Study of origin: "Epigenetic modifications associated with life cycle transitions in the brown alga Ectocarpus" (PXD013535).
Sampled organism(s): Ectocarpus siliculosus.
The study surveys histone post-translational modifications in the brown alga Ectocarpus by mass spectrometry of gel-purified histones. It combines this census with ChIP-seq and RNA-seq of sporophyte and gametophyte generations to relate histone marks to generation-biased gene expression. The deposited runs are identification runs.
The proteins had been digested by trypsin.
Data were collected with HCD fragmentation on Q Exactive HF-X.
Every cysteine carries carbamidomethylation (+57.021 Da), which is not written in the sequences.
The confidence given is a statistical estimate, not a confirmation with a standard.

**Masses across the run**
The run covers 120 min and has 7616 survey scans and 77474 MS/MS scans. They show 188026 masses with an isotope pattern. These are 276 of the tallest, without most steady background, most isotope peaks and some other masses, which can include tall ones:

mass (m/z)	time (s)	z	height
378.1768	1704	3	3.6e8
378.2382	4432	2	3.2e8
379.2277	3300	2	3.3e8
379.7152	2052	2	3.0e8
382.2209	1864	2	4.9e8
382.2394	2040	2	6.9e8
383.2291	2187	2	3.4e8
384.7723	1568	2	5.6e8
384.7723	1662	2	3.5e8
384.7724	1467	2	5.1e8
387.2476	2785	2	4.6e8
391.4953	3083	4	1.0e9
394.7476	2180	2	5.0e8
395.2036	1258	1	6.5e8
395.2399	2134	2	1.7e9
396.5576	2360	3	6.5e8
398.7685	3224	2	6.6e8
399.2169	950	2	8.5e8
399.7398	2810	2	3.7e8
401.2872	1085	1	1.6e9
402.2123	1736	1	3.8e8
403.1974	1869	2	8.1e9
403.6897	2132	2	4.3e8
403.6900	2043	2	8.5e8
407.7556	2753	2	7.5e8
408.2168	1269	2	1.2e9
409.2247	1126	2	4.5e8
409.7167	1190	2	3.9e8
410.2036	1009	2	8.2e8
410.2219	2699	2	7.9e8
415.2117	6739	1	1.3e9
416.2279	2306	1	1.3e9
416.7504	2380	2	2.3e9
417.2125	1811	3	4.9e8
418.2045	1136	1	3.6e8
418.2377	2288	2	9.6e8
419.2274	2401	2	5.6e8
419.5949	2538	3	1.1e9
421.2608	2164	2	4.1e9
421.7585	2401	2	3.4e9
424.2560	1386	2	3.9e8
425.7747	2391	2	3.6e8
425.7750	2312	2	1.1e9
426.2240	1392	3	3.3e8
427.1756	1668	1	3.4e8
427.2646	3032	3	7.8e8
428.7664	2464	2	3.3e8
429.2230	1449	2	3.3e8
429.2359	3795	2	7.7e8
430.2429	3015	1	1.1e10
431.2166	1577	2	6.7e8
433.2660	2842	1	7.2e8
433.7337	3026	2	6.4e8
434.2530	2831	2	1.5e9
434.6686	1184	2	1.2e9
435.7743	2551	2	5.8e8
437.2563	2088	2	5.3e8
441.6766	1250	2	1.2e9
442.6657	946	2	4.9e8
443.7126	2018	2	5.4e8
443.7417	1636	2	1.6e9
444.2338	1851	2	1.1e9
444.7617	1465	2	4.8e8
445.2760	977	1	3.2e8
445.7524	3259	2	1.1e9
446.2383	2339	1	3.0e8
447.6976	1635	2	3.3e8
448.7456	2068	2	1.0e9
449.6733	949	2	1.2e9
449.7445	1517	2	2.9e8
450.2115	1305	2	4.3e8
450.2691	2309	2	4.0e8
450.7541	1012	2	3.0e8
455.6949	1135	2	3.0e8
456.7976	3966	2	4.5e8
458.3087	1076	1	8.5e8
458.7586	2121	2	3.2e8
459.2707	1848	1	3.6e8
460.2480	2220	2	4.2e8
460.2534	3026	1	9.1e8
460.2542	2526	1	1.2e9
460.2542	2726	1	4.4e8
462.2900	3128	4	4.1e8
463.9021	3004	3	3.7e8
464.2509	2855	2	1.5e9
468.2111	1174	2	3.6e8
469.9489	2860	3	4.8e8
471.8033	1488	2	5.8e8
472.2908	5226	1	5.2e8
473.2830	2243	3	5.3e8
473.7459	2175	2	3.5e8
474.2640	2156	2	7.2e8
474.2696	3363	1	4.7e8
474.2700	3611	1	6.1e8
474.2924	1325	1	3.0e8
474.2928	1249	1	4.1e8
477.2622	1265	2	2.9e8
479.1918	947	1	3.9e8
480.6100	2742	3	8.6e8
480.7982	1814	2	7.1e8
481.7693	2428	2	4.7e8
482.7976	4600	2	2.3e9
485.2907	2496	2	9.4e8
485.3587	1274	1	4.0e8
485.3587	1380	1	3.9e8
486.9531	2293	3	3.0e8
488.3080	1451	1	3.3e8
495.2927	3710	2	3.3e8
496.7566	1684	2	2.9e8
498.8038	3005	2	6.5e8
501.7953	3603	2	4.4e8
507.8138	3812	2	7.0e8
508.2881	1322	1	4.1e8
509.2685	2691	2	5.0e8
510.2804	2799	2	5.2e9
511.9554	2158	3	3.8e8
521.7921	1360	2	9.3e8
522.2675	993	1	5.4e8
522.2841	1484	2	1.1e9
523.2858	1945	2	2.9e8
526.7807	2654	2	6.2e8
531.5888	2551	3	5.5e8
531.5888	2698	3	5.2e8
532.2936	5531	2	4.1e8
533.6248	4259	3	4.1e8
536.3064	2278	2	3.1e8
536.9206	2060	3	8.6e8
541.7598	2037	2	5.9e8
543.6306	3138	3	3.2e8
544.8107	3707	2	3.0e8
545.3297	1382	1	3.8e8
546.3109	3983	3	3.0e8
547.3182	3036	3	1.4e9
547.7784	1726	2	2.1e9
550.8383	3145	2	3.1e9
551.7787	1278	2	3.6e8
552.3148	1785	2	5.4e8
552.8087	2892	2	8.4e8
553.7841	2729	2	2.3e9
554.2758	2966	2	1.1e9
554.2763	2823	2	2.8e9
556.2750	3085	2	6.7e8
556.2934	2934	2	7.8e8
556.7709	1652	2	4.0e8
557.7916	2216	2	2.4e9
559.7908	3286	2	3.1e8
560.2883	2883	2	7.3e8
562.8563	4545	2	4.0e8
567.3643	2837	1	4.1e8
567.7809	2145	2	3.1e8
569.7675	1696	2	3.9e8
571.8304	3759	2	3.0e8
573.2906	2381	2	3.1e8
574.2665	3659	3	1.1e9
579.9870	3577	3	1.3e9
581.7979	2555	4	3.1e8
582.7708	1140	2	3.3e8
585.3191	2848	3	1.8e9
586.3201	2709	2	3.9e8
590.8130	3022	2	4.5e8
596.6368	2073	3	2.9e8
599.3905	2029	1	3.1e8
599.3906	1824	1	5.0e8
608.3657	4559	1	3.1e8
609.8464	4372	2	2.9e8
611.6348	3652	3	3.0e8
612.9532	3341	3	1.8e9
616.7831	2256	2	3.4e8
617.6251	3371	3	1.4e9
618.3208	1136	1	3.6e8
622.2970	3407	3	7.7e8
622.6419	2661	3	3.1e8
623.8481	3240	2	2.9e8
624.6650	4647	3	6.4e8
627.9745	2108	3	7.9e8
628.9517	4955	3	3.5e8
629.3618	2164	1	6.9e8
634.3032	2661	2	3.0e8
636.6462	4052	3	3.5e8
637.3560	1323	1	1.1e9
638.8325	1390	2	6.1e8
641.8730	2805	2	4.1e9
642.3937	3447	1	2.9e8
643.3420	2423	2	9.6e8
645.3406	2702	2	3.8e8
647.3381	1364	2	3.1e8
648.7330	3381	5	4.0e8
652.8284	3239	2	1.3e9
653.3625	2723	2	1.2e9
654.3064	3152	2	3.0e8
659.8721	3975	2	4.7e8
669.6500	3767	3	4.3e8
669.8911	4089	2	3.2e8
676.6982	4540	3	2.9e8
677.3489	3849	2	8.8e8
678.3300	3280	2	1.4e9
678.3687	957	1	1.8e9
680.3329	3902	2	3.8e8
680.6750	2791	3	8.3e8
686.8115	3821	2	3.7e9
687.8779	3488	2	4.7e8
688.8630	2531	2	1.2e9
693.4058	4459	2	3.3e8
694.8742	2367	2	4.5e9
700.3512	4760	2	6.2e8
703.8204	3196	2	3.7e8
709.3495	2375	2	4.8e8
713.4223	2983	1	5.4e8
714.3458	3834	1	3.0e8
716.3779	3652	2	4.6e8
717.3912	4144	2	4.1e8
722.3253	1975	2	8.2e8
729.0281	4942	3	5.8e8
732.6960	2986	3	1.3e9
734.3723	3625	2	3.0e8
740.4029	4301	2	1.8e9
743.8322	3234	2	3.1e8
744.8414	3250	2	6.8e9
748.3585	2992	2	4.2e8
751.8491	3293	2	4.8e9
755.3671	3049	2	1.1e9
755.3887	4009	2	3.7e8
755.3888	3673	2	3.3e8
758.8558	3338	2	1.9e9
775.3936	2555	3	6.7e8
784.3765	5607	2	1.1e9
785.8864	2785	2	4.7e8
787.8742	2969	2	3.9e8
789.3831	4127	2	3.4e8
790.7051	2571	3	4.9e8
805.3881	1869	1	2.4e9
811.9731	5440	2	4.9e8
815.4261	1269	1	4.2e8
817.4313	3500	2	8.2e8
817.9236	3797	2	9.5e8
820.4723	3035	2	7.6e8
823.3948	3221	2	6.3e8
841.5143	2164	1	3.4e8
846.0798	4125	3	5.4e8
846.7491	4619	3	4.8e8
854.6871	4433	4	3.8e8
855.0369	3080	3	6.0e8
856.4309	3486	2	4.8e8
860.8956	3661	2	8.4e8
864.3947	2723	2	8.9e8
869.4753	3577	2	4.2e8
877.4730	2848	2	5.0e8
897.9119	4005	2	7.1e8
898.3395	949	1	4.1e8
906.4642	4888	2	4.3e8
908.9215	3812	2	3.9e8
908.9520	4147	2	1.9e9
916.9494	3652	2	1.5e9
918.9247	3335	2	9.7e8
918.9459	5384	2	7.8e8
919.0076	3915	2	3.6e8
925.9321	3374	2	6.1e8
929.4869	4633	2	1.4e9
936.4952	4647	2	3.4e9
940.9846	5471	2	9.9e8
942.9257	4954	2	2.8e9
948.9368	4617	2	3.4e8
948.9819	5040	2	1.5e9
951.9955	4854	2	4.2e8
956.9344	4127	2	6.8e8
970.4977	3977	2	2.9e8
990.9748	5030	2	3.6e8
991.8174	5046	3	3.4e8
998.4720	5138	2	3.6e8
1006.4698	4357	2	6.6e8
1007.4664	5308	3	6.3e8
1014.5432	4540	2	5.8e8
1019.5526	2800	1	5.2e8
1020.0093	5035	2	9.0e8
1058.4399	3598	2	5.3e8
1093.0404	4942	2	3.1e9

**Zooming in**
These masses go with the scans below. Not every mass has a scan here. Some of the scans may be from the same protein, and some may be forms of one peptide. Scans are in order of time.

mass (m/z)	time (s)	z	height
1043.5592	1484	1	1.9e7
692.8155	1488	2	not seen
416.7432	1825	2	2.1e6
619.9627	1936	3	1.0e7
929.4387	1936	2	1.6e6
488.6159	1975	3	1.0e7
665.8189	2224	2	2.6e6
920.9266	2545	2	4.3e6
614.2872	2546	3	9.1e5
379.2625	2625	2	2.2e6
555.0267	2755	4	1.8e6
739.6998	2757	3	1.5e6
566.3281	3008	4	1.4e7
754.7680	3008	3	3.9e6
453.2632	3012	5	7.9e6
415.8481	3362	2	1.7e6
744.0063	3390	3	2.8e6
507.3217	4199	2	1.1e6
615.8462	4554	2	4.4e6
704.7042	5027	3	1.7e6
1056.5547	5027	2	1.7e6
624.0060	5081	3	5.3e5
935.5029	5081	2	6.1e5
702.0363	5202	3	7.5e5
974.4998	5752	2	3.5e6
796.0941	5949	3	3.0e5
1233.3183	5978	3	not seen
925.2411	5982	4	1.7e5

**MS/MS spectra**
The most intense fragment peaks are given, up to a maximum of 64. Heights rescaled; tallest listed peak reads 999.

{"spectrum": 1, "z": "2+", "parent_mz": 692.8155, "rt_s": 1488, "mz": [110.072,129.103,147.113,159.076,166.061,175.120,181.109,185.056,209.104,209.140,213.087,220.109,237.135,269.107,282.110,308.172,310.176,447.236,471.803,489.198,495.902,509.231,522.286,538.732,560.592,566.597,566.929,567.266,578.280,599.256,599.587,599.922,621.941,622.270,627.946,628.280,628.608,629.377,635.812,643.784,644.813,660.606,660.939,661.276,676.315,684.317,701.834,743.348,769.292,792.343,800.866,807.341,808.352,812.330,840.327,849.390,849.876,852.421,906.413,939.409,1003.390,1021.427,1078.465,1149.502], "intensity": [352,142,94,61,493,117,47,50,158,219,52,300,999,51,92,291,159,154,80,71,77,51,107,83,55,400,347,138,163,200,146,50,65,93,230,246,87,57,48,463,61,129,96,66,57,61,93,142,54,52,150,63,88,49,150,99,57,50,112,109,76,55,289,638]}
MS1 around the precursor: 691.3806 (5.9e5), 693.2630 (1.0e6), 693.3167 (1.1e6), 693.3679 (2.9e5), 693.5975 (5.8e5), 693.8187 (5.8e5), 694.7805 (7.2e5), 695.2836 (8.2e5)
Leading candidate: unassigned

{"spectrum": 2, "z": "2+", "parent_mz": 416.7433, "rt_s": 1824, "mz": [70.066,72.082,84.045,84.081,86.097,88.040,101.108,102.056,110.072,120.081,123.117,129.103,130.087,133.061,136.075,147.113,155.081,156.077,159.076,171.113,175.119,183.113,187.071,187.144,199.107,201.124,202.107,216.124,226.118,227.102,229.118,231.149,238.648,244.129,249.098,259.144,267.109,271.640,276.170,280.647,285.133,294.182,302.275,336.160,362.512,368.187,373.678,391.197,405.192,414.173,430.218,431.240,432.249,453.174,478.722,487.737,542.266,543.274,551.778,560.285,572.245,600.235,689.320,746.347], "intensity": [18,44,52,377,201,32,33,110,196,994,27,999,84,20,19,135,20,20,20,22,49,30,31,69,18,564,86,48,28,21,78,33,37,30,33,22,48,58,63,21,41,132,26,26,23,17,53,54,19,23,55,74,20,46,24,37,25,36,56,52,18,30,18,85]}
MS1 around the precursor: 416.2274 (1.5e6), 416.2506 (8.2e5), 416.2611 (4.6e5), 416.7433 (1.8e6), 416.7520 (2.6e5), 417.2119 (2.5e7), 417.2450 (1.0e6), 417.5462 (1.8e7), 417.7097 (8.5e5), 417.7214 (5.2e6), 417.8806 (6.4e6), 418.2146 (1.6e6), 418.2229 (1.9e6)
Leading candidate: no reliable match
Several fragments fit a peptide of similar m/z: FKDLGEEHFK (3+, m/z 417.21): y(1) (147.113) | b(2) (276.170) | y(2) (294.182) | b(3) (391.197) | y(3) (431.240) | y(4) (560.285) | y(5) (689.320) | y(6) (746.347)

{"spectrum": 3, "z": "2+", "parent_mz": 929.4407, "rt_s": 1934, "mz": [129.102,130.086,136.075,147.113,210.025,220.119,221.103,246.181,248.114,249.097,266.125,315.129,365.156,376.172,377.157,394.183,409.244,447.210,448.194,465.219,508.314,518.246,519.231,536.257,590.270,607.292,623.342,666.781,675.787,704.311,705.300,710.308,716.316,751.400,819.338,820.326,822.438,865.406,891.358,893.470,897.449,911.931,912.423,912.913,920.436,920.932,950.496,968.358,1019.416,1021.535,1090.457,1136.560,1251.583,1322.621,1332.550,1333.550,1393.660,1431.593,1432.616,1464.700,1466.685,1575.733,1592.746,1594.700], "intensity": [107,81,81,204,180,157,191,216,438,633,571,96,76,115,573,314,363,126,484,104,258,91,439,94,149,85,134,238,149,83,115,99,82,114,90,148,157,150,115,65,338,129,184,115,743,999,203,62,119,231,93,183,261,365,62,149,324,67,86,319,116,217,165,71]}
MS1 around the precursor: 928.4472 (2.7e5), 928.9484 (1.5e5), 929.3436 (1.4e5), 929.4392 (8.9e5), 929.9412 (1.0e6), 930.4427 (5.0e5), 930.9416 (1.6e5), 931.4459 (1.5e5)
Leading candidate: QHQAAADDAGAAQDVYVK - 99%
From: AAA+ ATPase domain-containing protein (Esi_0079_0040, D7G6R8)
Peak assignments: y(1) (147.113) | y(2) (246.181) | y(3) (409.244) | y(4) (508.314) | y(5) (623.342) | y(6) (751.400) | y(7) (822.438) | y(8) (893.470) | y(9) (950.496) | y(10) (1021.535) | y(11) (1136.560) | y(12) (1251.583) | y(13) (1322.621) | y(14) (1393.660) | y(15) (1464.700) | y(16) (1592.746) | y(17)²⁺ (865.406) | b(2) (266.125) | b(3) (394.183) | b(4) (465.219) | b(5) (536.257) | b(6) (607.292) | b(14)²⁺ (675.787) | y(1)-H2O (129.102) | y(1)-NH3 (130.086) | y(16)-NH3 (1575.733) | b(2)-H2O (248.114) | b(2)-NH3 (249.097) | b(3)-H2O (376.172) | b(3)-NH3 (377.157) | b(4)-H2O (447.210) | b(4)-NH3 (448.194) | b(5)-H2O (518.246) | b(5)-NH3 (519.231) | b(6)-NH3 (590.270) | b(7)-H2O (704.311) | b(7)-NH3 (705.300) | b(8)-H2O (819.338) | b(8)-NH3 (820.326) | b(9)-NH3 (891.358) | b(11)-NH3 (1019.416) | b(12)-NH3 (1090.457) | b(14)-H2O (1332.550) | b(14)-NH3 (1333.550) | b(14)-H2O²⁺ (666.781) | b(15)-NH3 (1432.616) | b(15)-H2O²⁺ (716.316) | b(16)-H2O (1594.700) | prec-H2O²⁺ (920.436) | prec-NH3²⁺ (920.932) | AQD internal (315.129) | immonium Y (136.075)

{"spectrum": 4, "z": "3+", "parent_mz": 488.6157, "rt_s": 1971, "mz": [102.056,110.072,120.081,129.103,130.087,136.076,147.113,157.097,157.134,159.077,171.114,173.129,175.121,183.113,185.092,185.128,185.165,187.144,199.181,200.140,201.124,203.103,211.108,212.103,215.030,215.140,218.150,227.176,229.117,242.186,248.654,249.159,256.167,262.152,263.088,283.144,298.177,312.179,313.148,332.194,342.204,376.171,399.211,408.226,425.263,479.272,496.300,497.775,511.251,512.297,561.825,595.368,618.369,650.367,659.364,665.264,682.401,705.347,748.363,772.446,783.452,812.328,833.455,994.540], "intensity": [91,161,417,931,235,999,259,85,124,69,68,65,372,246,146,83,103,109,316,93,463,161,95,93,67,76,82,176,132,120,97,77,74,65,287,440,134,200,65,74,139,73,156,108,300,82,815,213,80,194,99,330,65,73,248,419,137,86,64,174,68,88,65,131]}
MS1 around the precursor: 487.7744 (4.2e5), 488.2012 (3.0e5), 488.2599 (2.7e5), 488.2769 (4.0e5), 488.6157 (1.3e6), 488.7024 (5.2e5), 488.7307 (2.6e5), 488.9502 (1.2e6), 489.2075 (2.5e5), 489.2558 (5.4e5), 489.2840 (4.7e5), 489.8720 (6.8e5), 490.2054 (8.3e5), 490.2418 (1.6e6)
Leading candidate: EVLKPNTSVALHR - 99%
From: AAA+ ATPase domain-containing protein (Esi_0079_0040, D7G6R8)
Peak assignments: y(1) (175.121) | y(2) (312.179) | y(3) (425.263) | y(4) (496.300) | y(4)²⁺ (248.654) | y(5) (595.368) | y(6) (682.401) | y(7) (783.452) | y(9) (994.540) | y(9)²⁺ (497.775) | y(10)²⁺ (561.825) | y(11)²⁺ (618.369) | b(2) (229.117) | b(3) (342.204) | y(4)-NH3 (479.272) | b(2)-H2O (211.108) | b(6)-H2O²⁺ (332.194) | a(1) (102.056) | a(2) (201.124) | immonium H (110.072)
Probably co-isolated: TTLFLHSR (2+, m/z 487.77): b(2) (203.103) | y(2) (262.152) | y(3) (399.211) | y(4) (512.297) | y(5) (659.364) | y(6) (772.446)

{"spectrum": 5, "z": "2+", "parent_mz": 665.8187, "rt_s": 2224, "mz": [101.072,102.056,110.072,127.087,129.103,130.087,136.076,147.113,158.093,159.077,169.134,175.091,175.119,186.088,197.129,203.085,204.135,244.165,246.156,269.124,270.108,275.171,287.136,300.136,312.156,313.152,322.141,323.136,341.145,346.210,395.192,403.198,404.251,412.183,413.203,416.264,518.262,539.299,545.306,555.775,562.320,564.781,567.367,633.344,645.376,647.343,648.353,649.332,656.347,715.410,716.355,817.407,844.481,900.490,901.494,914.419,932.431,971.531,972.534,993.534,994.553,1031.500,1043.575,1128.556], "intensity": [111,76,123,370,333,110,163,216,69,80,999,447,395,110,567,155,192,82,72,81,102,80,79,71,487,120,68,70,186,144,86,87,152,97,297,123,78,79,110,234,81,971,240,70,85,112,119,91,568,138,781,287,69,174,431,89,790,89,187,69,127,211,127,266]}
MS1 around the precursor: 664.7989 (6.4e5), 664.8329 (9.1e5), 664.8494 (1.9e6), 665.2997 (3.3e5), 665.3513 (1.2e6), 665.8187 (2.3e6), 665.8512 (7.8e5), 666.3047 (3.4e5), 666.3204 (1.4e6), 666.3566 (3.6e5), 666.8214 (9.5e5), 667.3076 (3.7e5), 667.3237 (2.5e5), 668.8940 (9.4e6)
Leading candidate: AMPVDTPTGDAAGK - 99%
From: AAA+ ATPase domain-containing protein (Esi_0079_0040, D7G6R8)
Peak assignments: y(1) (147.113) | y(2) (204.135) | y(3) (275.171) | y(4) (346.210) | y(6) (518.262) | y(8) (716.355) | y(9) (817.407) | y(10) (932.431) | y(11) (1031.500) | y(12) (1128.556) | y(12)²⁺ (564.781) | b(2) (203.085) | b(3) (300.136) | y(1)-H2O (129.103) | y(1)-NH3 (130.087) | y(10)-H2O (914.419) | y(12)-H2O²⁺ (555.775) | a(2) (175.091) | PVD internal (312.156) | PVDT internal (413.203)

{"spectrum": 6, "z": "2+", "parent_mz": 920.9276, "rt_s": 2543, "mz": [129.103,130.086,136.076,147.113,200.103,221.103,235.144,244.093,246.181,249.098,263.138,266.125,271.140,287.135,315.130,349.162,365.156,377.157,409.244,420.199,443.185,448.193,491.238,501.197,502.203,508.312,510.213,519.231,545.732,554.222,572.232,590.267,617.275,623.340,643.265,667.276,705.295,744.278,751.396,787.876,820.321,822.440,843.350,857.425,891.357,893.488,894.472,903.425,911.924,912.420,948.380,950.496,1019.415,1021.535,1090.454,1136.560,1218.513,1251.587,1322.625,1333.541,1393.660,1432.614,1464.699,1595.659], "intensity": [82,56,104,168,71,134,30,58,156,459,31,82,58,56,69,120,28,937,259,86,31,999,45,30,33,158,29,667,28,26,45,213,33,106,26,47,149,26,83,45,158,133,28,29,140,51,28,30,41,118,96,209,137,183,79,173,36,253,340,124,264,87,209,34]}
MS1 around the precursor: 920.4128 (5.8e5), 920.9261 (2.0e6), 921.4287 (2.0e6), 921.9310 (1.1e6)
Against scan 3, the neutral mass is about 17.03 Da lighter. Shared peaks include scan 3's y(7), y(9), y(10), y(11), y(12), y(13), y(14) and y(15). Moved by the same mass: scan 3's b(2) to 249.098, b(3) to 377.157, b(4) to 448.193, b(5) to 519.231, b(6) to 590.267.
Leading candidate: (pyro)-QHQAAADDAGAAQDVYVK - 99%
From: AAA+ ATPase domain-containing protein (Esi_0079_0040, D7G6R8)
Peak assignments: y(1) (147.113) | y(2) (246.181) | y(3) (409.244) | y(4) (508.312) | y(5) (623.340) | y(6) (751.396) | y(7) (822.440) | y(9) (950.496) | y(10) (1021.535) | y(11) (1136.560) | y(12) (1251.587) | y(13) (1322.625) | y(14) (1393.660) | y(15) (1464.699) | b(2) (249.098) | b(3) (377.157) | b(4) (448.193) | b(5) (519.231) | b(6) (590.267) | b(7) (705.295) | b(8) (820.321) | b(9) (891.357) | b(10) (948.380) | b(11) (1019.415) | b(11)²⁺ (510.213) | b(12) (1090.454) | b(12)²⁺ (545.732) | b(13) (1218.513) | b(14) (1333.541) | b(14)²⁺ (667.276) | b(15) (1432.614) | b(16) (1595.659) | y(1)-H2O (129.103) | y(1)-NH3 (130.086) | y(16)-H2O²⁺ (787.876) | b(5)-NH3 (502.203) | a(2) (221.103) | a(3) (349.162) | a(4) (420.199) | a(5) (491.238) | prec-H2O²⁺ (911.924) | prec-NH3²⁺ (912.420) | QA internal (200.103) | VY-CO internal (235.144) | QD internal (244.093) | VY internal (263.138) | HQ internal (266.125) | QAA internal (271.140) | AQD internal (315.130) | immonium Y (136.076)

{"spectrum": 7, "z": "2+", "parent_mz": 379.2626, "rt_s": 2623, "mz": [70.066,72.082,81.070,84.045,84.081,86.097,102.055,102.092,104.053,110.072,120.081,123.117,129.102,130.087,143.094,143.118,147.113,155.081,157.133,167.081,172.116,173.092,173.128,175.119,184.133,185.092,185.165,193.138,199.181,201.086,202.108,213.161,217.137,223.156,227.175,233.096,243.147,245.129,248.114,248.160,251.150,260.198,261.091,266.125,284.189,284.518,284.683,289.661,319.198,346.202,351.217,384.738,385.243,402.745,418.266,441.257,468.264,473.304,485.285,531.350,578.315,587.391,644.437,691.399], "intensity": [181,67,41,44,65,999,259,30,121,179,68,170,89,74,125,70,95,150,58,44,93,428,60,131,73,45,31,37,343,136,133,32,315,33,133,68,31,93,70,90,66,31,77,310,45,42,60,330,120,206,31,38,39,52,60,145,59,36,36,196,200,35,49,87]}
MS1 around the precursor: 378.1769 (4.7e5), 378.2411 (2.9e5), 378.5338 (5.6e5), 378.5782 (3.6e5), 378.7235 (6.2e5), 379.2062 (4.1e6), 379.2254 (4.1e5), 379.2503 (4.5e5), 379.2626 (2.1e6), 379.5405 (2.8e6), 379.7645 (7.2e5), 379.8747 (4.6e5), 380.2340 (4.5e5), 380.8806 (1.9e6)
Leading candidate: ILLVATK - 65% or LLLGITK - 25%
The evidence is split between these peptides.
From: YihA6, YihA/EngB-like GTPase (YihA6, D8LDH7), if the peptide is right
Peak assignments (first sequence): y(1) (147.113) | y(2) (248.160) | y(3) (319.198) | y(4) (418.266) | y(5) (531.350) | y(6) (644.437) | b(2) (227.175) | y(1)-H2O (129.102) | y(1)-NH3 (130.087) | a(2) (199.181) | LVAT internal (385.243) | immonium V (72.082) | immonium K-NH3 (84.081) | immonium L/I (86.097)

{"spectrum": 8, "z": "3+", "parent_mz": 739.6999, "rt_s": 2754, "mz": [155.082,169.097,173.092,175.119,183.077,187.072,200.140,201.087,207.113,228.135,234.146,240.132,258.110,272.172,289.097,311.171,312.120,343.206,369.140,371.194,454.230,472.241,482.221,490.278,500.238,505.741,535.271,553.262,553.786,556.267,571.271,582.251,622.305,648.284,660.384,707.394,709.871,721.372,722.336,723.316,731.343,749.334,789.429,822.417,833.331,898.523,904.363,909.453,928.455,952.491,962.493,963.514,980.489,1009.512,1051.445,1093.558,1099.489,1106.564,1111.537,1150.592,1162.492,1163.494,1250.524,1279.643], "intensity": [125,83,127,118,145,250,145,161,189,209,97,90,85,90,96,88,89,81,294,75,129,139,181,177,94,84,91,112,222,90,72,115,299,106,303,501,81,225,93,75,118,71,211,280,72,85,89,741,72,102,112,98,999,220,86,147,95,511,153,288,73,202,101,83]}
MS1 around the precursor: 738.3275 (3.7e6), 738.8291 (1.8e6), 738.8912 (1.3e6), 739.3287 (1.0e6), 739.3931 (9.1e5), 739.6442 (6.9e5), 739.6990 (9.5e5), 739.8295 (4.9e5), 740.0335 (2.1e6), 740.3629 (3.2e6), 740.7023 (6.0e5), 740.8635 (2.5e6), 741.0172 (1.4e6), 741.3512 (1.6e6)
Leading candidate: SFKPNHGGANTPGYEGIFAPR - 99%
From: Uncharacterized protein (Esi_0197_0050, D8LHN9)
Peak assignments: y(1) (175.119) | y(2) (272.172) | y(3) (343.206) | y(4) (490.278) | y(6) (660.384) | y(7) (789.429) | y(8) (952.491) | y(9) (1009.512) | y(10) (1106.564) | y(10)²⁺ (553.786) | b(10)²⁺ (505.741) | b(11) (1111.537) | b(11)²⁺ (556.267) | a(2) (207.113)
Probably co-isolated: EAEGLASTVSSDVSK (2+, m/z 740.36): b(2) (201.087) | y(2) (234.146) | b(5) (500.238) | y(5) (535.271) | b(6) (571.271) | y(6) (622.305) | y(7) (721.372) | y(8) (822.417) | y(9) (909.453) | y(10) (980.489) | y(12) (1150.592) | y(13) (1279.643)

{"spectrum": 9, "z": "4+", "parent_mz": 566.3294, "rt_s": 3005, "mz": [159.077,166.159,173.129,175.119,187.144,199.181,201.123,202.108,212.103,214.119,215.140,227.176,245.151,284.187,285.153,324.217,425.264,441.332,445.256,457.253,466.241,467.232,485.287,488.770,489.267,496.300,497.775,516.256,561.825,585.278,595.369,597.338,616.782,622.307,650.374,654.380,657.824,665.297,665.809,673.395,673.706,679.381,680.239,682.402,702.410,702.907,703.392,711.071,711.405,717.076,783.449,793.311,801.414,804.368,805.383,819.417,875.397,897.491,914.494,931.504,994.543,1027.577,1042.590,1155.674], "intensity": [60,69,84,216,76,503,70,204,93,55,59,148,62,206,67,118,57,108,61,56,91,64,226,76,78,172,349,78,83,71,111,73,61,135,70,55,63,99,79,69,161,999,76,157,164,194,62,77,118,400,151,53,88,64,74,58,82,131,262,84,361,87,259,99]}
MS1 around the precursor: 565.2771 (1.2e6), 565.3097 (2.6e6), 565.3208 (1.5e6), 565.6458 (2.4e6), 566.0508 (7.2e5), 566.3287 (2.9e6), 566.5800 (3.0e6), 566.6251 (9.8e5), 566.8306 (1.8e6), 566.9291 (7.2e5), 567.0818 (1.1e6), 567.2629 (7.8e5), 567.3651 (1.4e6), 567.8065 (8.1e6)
Compared with scan 4, this peptide measures about 798.46 Da heavier. The peaks in common include that scan's y(3), y(4), y(5), y(6), y(7), y(9), y(9)²⁺ and y(10)²⁺. Moved by the same mass: scan 4's b(2) to 1027.577 (b(9) here).
Leading candidate: ILSTLDREVLKPNTSVALHR - 99%
From: AAA+ ATPase domain-containing protein (Esi_0079_0040, D7G6R8)
Peak assignments: y(1) (175.119) | y(3) (425.264) | y(4) (496.300) | y(5) (595.369) | y(6) (682.402) | y(7) (783.449) | y(8) (897.491) | y(9) (994.543) | y(9)²⁺ (497.775) | y(10)²⁺ (561.825) | y(17)³⁺ (650.374) | y(18)³⁺ (679.381) | y(19)³⁺ (717.076) | b(2) (227.176) | b(9) (1027.577) | y(9)-H2O²⁺ (488.770) | y(9)-NH3²⁺ (489.267) | a(2) (199.181) | LS-CO internal (173.129) | TL-CO internal (187.144) | LS internal (201.123) | PN internal (212.103) | TL internal (215.140)

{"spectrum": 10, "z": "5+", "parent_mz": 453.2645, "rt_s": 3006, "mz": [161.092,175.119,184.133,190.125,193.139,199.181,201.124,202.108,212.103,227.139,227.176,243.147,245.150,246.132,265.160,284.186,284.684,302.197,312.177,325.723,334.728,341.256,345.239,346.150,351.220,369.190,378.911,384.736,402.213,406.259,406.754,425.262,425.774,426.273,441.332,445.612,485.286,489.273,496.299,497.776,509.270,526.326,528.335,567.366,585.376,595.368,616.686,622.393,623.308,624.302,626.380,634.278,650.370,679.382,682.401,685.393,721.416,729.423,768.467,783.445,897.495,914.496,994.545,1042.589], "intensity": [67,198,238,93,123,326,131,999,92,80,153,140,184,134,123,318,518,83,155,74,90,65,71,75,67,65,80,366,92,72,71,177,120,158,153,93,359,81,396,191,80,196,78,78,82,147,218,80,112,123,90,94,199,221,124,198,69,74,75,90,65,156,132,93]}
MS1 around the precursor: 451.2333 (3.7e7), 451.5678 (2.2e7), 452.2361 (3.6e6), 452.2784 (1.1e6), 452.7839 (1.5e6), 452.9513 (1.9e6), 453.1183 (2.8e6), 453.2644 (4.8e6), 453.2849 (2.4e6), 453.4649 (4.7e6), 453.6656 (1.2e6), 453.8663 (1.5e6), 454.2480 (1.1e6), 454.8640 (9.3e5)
Same neutral mass as scan 9, at another charge and at about the same time. The peaks in common include that scan's y(5), y(6), y(7), y(8), y(9), y(9)²⁺, y(17)³⁺ and y(18)³⁺.
Leading candidate: ILSTLDREVLKPNTSVALHR - 99%
From: AAA+ ATPase domain-containing protein (Esi_0079_0040, D7G6R8)
Peak assignments: y(1) (175.119) | y(2) (312.177) | y(3) (425.262) | y(4) (496.299) | y(5) (595.368) | y(6) (682.401) | y(7) (783.445) | y(8) (897.495) | y(9) (994.545) | y(9)²⁺ (497.776) | y(16)³⁺ (616.686) | y(17)³⁺ (650.370) | y(18)³⁺ (679.382) | b(2) (227.176) | b(5) (528.335) | a(2) (199.181) | VLK internal (341.256)

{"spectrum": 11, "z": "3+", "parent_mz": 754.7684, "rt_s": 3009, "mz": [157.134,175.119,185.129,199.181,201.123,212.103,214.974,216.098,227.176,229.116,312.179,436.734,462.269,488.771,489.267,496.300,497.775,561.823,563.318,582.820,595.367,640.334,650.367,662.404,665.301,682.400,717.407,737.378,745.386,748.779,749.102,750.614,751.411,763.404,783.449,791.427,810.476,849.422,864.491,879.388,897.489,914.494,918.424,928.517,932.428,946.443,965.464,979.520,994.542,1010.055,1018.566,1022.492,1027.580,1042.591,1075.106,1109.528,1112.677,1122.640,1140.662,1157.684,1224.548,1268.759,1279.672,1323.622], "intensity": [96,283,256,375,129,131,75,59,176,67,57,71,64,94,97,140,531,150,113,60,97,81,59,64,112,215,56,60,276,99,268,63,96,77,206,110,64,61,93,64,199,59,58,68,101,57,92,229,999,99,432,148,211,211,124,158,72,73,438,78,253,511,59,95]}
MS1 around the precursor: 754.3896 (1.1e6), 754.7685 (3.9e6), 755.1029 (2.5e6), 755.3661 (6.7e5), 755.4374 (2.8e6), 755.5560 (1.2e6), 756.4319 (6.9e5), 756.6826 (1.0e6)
Same neutral mass as scan 10, in a different charge state and at about the same time. The peaks in common include scan 10's y(4), y(5), y(6), y(7), y(8), y(9), y(9)²⁺ and y(17)³⁺.
Leading candidate: ILSTLDREVLKPNTSVALHR - 99%
From: AAA+ ATPase domain-containing protein (Esi_0079_0040, D7G6R8)
Peak assignments: y(1) (175.119) | y(2) (312.179) | y(4) (496.300) | y(5) (595.367) | y(6) (682.400) | y(7) (783.449) | y(8) (897.489) | y(9) (994.542) | y(9)²⁺ (497.775) | y(10) (1122.640) | y(10)²⁺ (561.823) | y(14)²⁺ (810.476) | y(17)³⁺ (650.367) | y(18)²⁺ (1018.566) | y(19)²⁺ (1075.106) | b(2) (227.176) | b(8) (928.517) | b(9) (1027.580) | b(10) (1140.662) | b(11) (1268.759) | y(9)-H2O²⁺ (488.771) | y(9)-NH3²⁺ (489.267) | y(18)-NH3²⁺ (1010.055) | a(2) (199.181) | AL-CO internal (157.134) | AL internal (185.129) | LS internal (201.123) | PN internal (212.103) | NT internal (216.098) | LD internal (229.116)

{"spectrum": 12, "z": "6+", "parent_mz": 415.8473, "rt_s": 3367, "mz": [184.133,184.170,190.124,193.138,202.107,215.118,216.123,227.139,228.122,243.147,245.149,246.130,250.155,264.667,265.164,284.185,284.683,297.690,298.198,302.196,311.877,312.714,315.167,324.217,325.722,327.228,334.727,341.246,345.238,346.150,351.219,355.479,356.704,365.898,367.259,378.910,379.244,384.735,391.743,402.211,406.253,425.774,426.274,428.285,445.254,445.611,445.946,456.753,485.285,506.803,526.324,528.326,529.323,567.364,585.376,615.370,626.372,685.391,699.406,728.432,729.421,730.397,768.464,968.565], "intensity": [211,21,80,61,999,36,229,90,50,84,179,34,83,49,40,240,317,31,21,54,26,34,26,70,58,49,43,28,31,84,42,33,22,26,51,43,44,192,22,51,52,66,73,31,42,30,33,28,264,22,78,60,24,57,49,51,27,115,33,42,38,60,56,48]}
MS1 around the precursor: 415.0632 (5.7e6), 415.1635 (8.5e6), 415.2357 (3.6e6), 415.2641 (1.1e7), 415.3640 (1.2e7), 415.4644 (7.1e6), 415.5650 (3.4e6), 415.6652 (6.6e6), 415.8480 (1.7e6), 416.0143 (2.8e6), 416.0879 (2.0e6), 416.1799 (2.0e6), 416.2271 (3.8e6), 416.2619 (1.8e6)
Leading candidate: unidentified

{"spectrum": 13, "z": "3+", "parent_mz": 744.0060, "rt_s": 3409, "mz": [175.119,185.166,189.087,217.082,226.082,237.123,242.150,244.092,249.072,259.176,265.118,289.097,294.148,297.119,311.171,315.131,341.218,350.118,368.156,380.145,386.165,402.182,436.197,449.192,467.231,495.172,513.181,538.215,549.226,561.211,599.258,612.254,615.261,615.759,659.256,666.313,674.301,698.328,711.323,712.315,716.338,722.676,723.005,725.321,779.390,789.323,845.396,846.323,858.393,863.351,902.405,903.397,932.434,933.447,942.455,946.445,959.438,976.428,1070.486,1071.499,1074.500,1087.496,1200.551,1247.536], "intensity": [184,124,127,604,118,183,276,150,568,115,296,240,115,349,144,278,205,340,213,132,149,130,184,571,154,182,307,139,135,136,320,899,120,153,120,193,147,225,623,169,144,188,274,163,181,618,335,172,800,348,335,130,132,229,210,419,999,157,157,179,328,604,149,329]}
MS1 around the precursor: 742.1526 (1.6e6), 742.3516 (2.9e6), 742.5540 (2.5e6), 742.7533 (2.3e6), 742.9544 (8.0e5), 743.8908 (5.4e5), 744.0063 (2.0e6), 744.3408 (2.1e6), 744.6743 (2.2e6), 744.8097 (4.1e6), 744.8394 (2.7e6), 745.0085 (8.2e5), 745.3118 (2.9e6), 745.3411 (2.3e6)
Leading candidate: HM(ox)EFLDIQEEYIKDEM(ox)K - 90%
From: AAA+ ATPase domain-containing protein (Esi_0079_0040, D7G6R8)
Peak assignments: y(2) (294.148) | y(4) (538.215) | y(5) (666.313) | y(6) (779.390) | y(7) (942.455) | y(8) (1071.499) | y(9) (1200.551) | b(4) (561.211) | b(5) (674.301) | b(6) (789.323) | b(7) (902.405) | b(6)-CH4SO (725.321) | b(6)-H2O²⁺ (386.165) | prec-CH4SO³⁺ (722.676) | prec-CH4SO³⁺ isotope (723.005)

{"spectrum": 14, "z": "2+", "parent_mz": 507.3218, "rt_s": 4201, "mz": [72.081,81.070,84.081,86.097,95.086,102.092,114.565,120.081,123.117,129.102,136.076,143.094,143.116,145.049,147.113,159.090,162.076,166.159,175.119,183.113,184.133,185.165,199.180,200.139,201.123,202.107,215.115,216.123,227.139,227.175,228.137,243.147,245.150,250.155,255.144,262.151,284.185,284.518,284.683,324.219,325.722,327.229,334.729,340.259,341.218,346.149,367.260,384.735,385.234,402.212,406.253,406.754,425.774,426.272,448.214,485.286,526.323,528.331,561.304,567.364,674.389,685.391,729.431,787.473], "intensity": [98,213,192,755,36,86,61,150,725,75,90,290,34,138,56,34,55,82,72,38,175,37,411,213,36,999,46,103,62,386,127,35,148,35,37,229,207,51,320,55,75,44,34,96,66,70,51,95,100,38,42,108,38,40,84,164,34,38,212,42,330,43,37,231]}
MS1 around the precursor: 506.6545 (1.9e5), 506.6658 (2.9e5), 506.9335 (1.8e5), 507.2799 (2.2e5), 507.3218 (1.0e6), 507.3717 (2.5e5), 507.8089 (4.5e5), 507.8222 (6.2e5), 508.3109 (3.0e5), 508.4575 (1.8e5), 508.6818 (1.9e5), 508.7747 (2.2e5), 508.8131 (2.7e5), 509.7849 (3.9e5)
Leading candidate: LLILLADSR - 99%
From: YihA6, YihA/EngB-like GTPase (YihA6, D8LDH7)
Peak assignments: y(1) (175.119) | y(2) (262.151) | y(4) (448.214) | y(5) (561.304) | y(6) (674.389) | y(7) (787.473) | b(2) (227.175) | b(3) (340.259) | y(7)-H2O²⁺ (385.234) | a(2) (199.180) | immonium L/I (86.097)

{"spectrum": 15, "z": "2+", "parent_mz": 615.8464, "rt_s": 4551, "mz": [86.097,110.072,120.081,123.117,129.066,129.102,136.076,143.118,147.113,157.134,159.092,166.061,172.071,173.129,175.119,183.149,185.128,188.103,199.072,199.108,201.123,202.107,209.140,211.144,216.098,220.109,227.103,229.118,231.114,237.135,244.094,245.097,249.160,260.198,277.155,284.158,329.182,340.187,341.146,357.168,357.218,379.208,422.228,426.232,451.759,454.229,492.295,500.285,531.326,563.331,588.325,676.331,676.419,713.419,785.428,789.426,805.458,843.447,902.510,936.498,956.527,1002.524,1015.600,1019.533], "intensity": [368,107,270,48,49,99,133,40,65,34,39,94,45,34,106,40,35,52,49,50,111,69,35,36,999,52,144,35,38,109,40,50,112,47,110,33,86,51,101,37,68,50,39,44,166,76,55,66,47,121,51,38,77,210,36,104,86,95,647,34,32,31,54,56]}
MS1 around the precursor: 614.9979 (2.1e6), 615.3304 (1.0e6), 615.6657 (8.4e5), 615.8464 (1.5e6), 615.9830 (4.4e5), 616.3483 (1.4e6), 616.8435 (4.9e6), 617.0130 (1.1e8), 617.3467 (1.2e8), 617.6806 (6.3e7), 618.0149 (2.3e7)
Leading candidate: TNLPEIAFLGR - 98%
From: YihA6, YihA/EngB-like GTPase (YihA6, D8LDH7)
Peak assignments: y(1) (175.119) | y(4) (492.295) | y(5) (563.331) | y(6) (676.419) | y(7) (805.458) | y(8) (902.510) | y(8)²⁺ (451.759) | y(9) (1015.600) | b(2) (216.098) | b(3) (329.182) | b(4) (426.232) | b(2)-NH3 (199.072) | a(2) (188.103) | IA-CO internal (157.134) | LP-CO internal (183.149) | IA internal (185.128) | PE-CO internal (199.108) | LP internal (211.144) | PE internal (227.103) | LPE internal (340.187) | NLPE internal (454.229) | immonium L/I (86.097) | immonium F (120.081)

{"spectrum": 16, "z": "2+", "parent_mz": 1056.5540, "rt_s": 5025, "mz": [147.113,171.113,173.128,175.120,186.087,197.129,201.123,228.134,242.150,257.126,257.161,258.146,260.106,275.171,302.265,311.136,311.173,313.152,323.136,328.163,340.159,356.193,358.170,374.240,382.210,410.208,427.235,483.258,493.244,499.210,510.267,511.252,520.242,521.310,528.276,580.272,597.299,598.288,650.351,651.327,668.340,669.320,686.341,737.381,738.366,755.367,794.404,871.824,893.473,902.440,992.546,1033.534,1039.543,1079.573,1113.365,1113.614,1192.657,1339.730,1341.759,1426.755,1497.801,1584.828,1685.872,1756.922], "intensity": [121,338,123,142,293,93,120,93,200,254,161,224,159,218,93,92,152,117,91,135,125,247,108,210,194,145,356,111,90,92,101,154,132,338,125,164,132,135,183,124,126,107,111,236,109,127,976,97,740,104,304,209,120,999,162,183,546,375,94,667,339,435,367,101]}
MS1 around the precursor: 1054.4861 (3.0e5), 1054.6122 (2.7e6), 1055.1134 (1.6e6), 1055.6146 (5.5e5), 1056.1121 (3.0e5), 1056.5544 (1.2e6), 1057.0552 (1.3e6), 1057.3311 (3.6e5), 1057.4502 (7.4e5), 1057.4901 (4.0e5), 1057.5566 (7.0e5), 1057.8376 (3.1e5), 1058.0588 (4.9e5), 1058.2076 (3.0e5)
Leading candidate: AVANATSASFISVVGSEFVQK - 99%
From: AAA+ ATPase domain-containing protein (Esi_0079_0040, D7G6R8)
Peak assignments: y(1) (147.113) | y(2) (275.171) | y(3) (374.240) | y(4) (521.310) | y(5) (650.351) | y(6) (737.381) | y(7) (794.404) | y(8) (893.473) | y(9) (992.546) | y(10) (1079.573) | y(11) (1192.657) | y(12) (1339.730) | y(13) (1426.755) | y(14) (1497.801) | y(15) (1584.828) | y(16) (1685.872) | y(17) (1756.922) | b(2) (171.113) | b(3) (242.150) | b(4) (356.193) | b(5) (427.235) | b(6) (528.276) | b(8) (686.341) | b(11) (1033.534) | y(2)-H2O (257.161) | y(2)-NH3 (258.146) | b(5)-NH3 (410.208) | b(6)-H2O (510.267) | b(6)-NH3 (511.252) | b(7)-H2O (597.299) | b(7)-NH3 (598.288) | b(8)-H2O (668.340) | b(8)-NH3 (669.320) | b(9)-H2O (755.367) | b(10)-H2O (902.440) | IS-CO internal (173.128) | AN internal (186.087) | IS internal (201.123) | VQ internal (228.134) | ANA internal (257.126) | ANAT internal (358.170)

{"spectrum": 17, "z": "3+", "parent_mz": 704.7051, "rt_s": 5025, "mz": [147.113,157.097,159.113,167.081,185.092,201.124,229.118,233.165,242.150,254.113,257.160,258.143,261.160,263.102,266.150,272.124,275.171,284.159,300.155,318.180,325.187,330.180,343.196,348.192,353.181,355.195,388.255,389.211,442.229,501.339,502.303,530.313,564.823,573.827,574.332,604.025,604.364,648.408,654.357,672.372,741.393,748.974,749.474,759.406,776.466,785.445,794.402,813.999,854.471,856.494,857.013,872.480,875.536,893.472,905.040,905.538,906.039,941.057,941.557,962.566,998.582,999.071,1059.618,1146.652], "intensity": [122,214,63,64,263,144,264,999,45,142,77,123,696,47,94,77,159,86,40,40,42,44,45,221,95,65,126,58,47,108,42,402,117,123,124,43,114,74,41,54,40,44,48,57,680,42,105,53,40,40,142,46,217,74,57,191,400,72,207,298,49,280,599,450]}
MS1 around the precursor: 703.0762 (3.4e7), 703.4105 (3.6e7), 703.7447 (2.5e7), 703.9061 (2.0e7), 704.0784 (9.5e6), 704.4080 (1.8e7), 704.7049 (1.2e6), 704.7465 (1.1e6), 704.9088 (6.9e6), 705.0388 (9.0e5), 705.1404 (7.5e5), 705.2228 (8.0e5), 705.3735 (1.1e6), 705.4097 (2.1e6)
Same neutral mass as scan 16, in a different charge state and at about the same time. Shared peaks include scan 16's b(3), y(1), y(2), y(7) and y(8).
Leading candidate: AVANATSASFISVVGSEFVQK - 90%
From: AAA+ ATPase domain-containing protein (Esi_0079_0040, D7G6R8)
Peak assignments: y(1) (147.113) | y(2) (275.171) | y(4)²⁺ (261.160) | y(7) (794.402) | y(8) (893.472) | b(3) (242.150) | y(2)-H2O (257.160) | y(2)-NH3 (258.143)
Probably co-isolated: FLSPSVAGFLLQK (2+, m/z 703.91): b(3) (348.192) | y(3) (388.255) | y(4) (501.339) | y(5) (648.408) | b(8) (759.406) | y(7) (776.466) | y(8) (875.536) | y(9) (962.566) | y(10) (1059.618) | y(11) (1146.652)

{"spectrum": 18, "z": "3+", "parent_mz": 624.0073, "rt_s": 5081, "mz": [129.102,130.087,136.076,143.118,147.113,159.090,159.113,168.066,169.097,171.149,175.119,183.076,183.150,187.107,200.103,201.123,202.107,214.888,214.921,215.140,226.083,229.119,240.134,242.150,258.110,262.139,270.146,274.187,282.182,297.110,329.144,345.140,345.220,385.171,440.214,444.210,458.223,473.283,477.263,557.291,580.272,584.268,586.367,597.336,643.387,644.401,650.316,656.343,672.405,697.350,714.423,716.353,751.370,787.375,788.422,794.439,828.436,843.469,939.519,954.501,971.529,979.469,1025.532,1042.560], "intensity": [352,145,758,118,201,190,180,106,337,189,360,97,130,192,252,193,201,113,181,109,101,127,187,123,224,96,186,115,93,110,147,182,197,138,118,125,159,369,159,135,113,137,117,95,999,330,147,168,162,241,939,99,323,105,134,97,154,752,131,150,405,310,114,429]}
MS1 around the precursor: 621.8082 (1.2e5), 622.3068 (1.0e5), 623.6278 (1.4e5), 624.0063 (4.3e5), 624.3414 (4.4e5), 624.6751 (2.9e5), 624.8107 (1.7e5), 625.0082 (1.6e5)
Leading candidate: VSAADISAIAQEAGLQAVR - 99%
From: AAA+ ATPase domain-containing protein (Esi_0079_0040, D7G6R8)
Peak assignments: y(1) (175.119) | y(2) (274.187) | y(3) (345.220) | y(4) (473.283) | y(5) (586.367) | y(6) (643.387) | y(7) (714.423) | y(8) (843.469) | y(9) (971.529) | y(10) (1042.560) | b(2) (187.107) | b(5) (444.210) | b(6) (557.291) | b(9) (828.436) | y(9)-NH3 (954.501) | y(9)-H2O²⁺ (477.263) | y(10)-NH3 (1025.532) | b(2)-H2O (169.097) | b(3)-H2O (240.134) | b(8)-H2O (697.350) | a(2) (159.113) | AQ internal (200.103) | IS internal (201.123) | DI internal (229.119) | LQ internal (242.150) | QE internal (258.110) | AQE internal (329.144) | SAAD internal (345.140)

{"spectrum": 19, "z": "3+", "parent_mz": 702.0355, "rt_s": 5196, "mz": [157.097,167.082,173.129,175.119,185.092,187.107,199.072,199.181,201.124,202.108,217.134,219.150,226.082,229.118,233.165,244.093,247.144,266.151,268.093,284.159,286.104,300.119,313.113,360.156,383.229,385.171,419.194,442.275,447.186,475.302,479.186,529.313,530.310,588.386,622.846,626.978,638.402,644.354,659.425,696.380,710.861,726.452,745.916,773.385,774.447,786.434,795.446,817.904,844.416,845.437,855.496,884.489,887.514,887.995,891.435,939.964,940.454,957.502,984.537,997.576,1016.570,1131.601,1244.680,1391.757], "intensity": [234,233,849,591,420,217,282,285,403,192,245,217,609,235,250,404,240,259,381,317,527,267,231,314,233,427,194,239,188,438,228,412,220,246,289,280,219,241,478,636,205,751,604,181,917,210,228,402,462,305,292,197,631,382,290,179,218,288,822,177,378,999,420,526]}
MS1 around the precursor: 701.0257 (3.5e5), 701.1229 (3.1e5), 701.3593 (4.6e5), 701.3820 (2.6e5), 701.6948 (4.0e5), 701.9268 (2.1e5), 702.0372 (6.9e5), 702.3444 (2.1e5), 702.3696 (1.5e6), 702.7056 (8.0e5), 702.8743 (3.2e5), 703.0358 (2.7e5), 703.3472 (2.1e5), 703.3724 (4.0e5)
Leading candidate: ENSPSVVFIDEIDAIATKR - 99%
From: AAA+ ATPase domain-containing protein (Esi_0079_0040, D7G6R8)
Peak assignments: y(1) (175.119) | y(4) (475.302) | y(5) (588.386) | y(6) (659.425) | y(7) (774.447) | y(9) (1016.570) | y(10) (1131.601) | y(11) (1244.680) | y(11)²⁺ (622.846) | y(12) (1391.757) | y(12)²⁺ (696.380) | y(13)²⁺ (745.916) | y(14)²⁺ (795.446) | b(2) (244.093) | y(14)-H2O²⁺ (786.434) | b(2)-H2O (226.082) | b(3)-H2O (313.113) | PSV-H2O internal (266.151) | PSV internal (284.159) | PSVV internal (383.229)

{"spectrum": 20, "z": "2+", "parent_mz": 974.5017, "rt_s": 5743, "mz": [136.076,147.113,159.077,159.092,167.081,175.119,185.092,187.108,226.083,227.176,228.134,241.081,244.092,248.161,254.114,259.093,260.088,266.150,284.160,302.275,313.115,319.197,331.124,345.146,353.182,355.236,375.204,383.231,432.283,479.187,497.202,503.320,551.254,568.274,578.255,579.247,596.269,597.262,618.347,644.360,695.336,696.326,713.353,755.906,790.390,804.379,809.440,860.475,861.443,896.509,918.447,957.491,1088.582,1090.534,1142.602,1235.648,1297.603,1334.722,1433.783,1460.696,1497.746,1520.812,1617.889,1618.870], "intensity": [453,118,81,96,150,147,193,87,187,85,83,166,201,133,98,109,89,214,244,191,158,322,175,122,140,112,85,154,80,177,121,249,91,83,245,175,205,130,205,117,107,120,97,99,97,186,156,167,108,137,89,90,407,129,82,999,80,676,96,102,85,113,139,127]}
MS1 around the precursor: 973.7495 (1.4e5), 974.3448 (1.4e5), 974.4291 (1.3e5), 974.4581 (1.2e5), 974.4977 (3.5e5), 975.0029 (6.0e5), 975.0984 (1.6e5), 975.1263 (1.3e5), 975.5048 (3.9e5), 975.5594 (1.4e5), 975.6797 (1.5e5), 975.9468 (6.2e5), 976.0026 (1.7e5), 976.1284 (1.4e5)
Compared with scan 19, the neutral mass is about 156.10 Da lighter. Recurring here: scan 19's b(2). Shifted by that mass: that scan's y(4) to 319.197 (y(3) here), y(5) to 432.283 (y(4) here), y(6) to 503.320 (y(5) here), y(7) to 618.347 (y(6) here), y(9) to 860.475 (y(8) here).
Leading candidate: ENSPSVVFIDEIDAIATK - 99%
From: AAA+ ATPase domain-containing protein (Esi_0079_0040, D7G6R8)
Peak assignments: y(1) (147.113) | y(2) (248.161) | y(3) (319.197) | y(4) (432.283) | y(5) (503.320) | y(6) (618.347) | y(8) (860.475) | y(10) (1088.582) | y(11) (1235.648) | y(12) (1334.722) | y(13) (1433.783) | y(14) (1520.812) | y(15) (1617.889) | y(15)²⁺ (809.440) | b(2) (244.092) | b(3) (331.124) | b(7) (713.353) | y(9)-H2O (957.491) | b(2)-H2O (226.083) | b(3)-H2O (313.115) | b(5)-H2O (497.202) | b(6)-H2O (596.269) | b(7)-H2O (695.336) | b(7)-NH3 (696.326) | SP-H2O internal (167.081) | SP internal (185.092) | SV internal (187.108) | PSV-H2O internal (266.150) | PSV internal (284.160) | PSVV internal (383.231)

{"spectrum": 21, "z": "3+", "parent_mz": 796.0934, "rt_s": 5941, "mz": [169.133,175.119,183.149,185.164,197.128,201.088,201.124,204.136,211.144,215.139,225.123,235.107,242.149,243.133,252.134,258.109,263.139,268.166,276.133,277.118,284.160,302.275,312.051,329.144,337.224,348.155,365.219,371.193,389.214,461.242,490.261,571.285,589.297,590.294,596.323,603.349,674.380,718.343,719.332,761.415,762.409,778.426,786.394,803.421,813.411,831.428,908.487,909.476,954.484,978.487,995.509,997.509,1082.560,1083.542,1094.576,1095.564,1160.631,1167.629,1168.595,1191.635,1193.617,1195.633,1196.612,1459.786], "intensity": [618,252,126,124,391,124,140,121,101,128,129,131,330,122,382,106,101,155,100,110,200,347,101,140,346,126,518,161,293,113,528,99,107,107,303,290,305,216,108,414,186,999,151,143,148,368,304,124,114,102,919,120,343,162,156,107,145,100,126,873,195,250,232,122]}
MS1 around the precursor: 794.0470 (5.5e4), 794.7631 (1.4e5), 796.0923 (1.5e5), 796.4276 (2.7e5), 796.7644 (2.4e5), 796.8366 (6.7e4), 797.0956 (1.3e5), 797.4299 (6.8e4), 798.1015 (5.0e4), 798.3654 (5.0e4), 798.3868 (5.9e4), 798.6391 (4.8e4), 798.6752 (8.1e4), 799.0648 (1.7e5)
Leading candidate: LQEAFELPPGLPVSFSAITGQGK - 99%
From: YihA6, YihA/EngB-like GTPase (YihA6, D8LDH7)
Peak assignments: y(2) (204.136) | y(4) (389.214) | y(5) (490.261) | y(6) (603.349) | y(7) (674.380) | y(8) (761.415) | y(9) (908.487) | y(10) (995.509) | y(11) (1094.576) | y(12) (1191.635) | y(12)²⁺ (596.323) | y(16)²⁺ (778.426) | b(2) (242.149) | b(3) (371.193) | b(5) (589.297) | b(6) (718.343) | b(7) (831.428) | b(10) (1082.560) | b(11) (1195.633) | y(10)-NH3 (978.487) | b(2)-NH3 (225.123) | b(5)-H2O (571.285) | b(7)-H2O (813.411) | PV-CO internal (169.133) | LP-CO internal (183.149) | PV internal (197.128) | EA internal (201.088) | LP internal (211.144) | IT internal (215.139) | SF internal (235.107) | EL internal (243.133) | PPG internal (252.134) | QE internal (258.109) | PGL internal (268.166) | FE internal (277.118) | PVS internal (284.160) | QEA internal (329.144) | EAF internal (348.155) | LPPG internal (365.219) | AFEL internal (461.242)

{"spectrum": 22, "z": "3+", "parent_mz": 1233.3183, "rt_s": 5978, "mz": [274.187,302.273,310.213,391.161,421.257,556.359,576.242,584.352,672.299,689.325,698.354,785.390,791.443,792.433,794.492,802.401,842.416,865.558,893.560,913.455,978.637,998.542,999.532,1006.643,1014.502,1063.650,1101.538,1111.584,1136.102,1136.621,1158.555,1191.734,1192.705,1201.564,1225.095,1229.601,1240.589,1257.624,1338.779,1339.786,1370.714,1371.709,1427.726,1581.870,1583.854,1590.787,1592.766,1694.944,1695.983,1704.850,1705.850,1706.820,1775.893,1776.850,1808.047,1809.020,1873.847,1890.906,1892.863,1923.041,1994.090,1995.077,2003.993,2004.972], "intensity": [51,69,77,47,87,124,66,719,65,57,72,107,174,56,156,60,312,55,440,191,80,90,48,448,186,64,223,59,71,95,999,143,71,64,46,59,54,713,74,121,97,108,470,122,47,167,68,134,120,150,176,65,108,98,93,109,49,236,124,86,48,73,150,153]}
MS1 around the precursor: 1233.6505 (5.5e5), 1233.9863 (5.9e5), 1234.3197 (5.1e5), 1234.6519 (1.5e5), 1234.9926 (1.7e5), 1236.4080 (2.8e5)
Leading candidate: RIQSVPLVIGQFNEIIDANYGIVGSTAGSNYFVR - 99%
From: AAA+ ATPase domain-containing protein (Esi_0079_0040, D7G6R8)
Peak assignments: y(2) (274.187) | y(3) (421.257) | y(5) (698.354) | y(6) (785.390) | y(7) (842.416) | y(8) (913.455) | y(9) (1014.502) | y(10) (1101.538) | y(11) (1158.555) | y(12) (1257.624) | y(13) (1370.714) | y(14) (1427.726) | y(15) (1590.787) | y(16) (1704.850) | y(17) (1775.893) | y(18) (1890.906) | y(19) (2003.993) | b(5) (584.352) | b(7) (794.492) | b(8) (893.560) | b(9) (1006.643) | b(10) (1063.650) | b(11) (1191.734) | b(12) (1338.779) | b(14) (1581.870) | b(14)²⁺ (791.443) | b(15) (1694.944) | b(16) (1808.047) | b(17) (1923.041) | b(18) (1994.090) | b(20)²⁺ (1136.102) | y(12)-NH3 (1240.589) | y(18)-NH3 (1873.847) | y(32)-H2O²⁺ (1705.850) | a(5) (556.359) | a(8) (865.558) | VPL internal (310.213) | FNE internal (391.161) | b(12) isotope (1339.786) | y(13) isotope (1371.709) | b(18) isotope (1995.077)

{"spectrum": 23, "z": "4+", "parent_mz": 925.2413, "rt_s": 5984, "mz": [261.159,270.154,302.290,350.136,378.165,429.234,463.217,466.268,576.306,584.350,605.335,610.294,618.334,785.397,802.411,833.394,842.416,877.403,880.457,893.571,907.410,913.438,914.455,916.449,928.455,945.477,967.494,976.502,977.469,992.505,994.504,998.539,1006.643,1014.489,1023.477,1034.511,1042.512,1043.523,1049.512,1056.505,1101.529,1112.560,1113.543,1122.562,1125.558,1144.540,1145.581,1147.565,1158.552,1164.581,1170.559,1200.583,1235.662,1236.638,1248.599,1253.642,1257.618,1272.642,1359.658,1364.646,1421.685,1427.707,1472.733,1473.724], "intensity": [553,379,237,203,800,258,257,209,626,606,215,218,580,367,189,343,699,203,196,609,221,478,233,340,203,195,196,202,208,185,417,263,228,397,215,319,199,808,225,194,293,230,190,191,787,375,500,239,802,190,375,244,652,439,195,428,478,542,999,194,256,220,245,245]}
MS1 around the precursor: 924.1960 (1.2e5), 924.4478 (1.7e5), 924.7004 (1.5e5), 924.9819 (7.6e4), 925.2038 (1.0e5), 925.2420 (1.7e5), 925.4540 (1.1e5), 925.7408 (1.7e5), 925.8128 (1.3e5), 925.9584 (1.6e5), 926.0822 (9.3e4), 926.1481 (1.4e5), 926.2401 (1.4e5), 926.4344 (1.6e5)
The same neutral mass as scan 22, in a different charge state and at about the same time. Recurring here: that scan's y(6), y(7), y(8), y(9), y(10), y(11), y(12) and y(14).
Leading candidate: RIQSVPLVIGQFNEIIDANYGIVGSTAGSNYFVR - 90%
From: AAA+ ATPase domain-containing protein (Esi_0079_0040, D7G6R8)
Peak assignments: y(6) (785.397) | y(7) (842.416) | y(8) (913.438) | y(9) (1014.489) | y(10) (1101.529) | y(11) (1158.552) | y(12) (1257.618) | y(14) (1427.707) | b(5) (584.350) | b(8) (893.571) | b(9) (1006.643)

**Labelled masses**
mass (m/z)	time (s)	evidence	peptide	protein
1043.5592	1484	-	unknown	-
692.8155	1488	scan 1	unknown	-
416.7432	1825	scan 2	unknown	-
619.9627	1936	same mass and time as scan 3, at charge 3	QHQAAADDAGAAQDVYVK	AAA+ ATPase domain-containing protein (D7G6R8)
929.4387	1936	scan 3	QHQAAADDAGAAQDVYVK	AAA+ ATPase domain-containing protein (D7G6R8)
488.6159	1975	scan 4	EVLKPNTSVALHR	AAA+ ATPase domain-containing protein (D7G6R8)
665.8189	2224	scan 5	AMPVDTPTGDAAGK	AAA+ ATPase domain-containing protein (D7G6R8)
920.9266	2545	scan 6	(pyro)-QHQAAADDAGAAQDVYVK	AAA+ ATPase domain-containing protein (D7G6R8)
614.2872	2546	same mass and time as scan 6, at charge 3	(pyro)-QHQAAADDAGAAQDVYVK	AAA+ ATPase domain-containing protein (D7G6R8)
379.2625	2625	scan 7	ILLVATK (uncertain)	YihA6, if the peptide is right
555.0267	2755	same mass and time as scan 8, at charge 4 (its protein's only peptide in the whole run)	SFKPNHGGANTPGYEGIFAPR	Uncharacterized protein (D8LHN9) (rests on one peptide)
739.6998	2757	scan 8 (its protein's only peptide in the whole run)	SFKPNHGGANTPGYEGIFAPR	Uncharacterized protein (D8LHN9) (rests on one peptide)
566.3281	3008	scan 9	ILSTLDREVLKPNTSVALHR	AAA+ ATPase domain-containing protein (D7G6R8)
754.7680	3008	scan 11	ILSTLDREVLKPNTSVALHR	AAA+ ATPase domain-containing protein (D7G6R8)
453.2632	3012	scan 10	ILSTLDREVLKPNTSVALHR	AAA+ ATPase domain-containing protein (D7G6R8)
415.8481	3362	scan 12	unknown	-
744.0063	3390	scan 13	HM(ox)EFLDIQEEYIKDEM(ox)K	AAA+ ATPase domain-containing protein (D7G6R8)
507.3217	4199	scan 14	LLILLADSR	YihA6
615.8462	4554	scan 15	TNLPEIAFLGR	YihA6
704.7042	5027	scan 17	AVANATSASFISVVGSEFVQK	AAA+ ATPase domain-containing protein (D7G6R8)
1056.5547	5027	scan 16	AVANATSASFISVVGSEFVQK	AAA+ ATPase domain-containing protein (D7G6R8)
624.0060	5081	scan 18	VSAADISAIAQEAGLQAVR	AAA+ ATPase domain-containing protein (D7G6R8)
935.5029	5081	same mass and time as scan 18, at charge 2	VSAADISAIAQEAGLQAVR	AAA+ ATPase domain-containing protein (D7G6R8)
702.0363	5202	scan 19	ENSPSVVFIDEIDAIATKR	AAA+ ATPase domain-containing protein (D7G6R8)
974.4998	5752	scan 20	ENSPSVVFIDEIDAIATK	AAA+ ATPase domain-containing protein (D7G6R8)
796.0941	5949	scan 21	LQEAFELPPGLPVSFSAITGQGK	YihA6
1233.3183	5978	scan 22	RIQSVPLVIGQFNEIIDANYGIVGSTAGSNYFVR	AAA+ ATPase domain-containing protein (D7G6R8)
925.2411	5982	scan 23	RIQSVPLVIGQFNEIIDANYGIVGSTAGSNYFVR	AAA+ ATPase domain-containing protein (D7G6R8)

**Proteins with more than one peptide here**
- Scans 3, 4, 5, 6, 9, 10, 11, 13, 16, 17, 18, 19, 20, 22 and 23: 10 peptides of AAA+ ATPase domain-containing protein (Esi_0079_0040, D7G6R8). These scans cover residues 8-21, 24-41, 48-64, 79-132, 214-234, 252-270 and 366-384 of its 415 residues.
- Scans 14, 15 and 21: 3 peptides of YihA6, YihA/EngB-like GTPase (YihA6, D8LDH7). These scans cover residues 280-290, 371-379 and 425-447 of its 462 residues. Scan 7 may belong here too.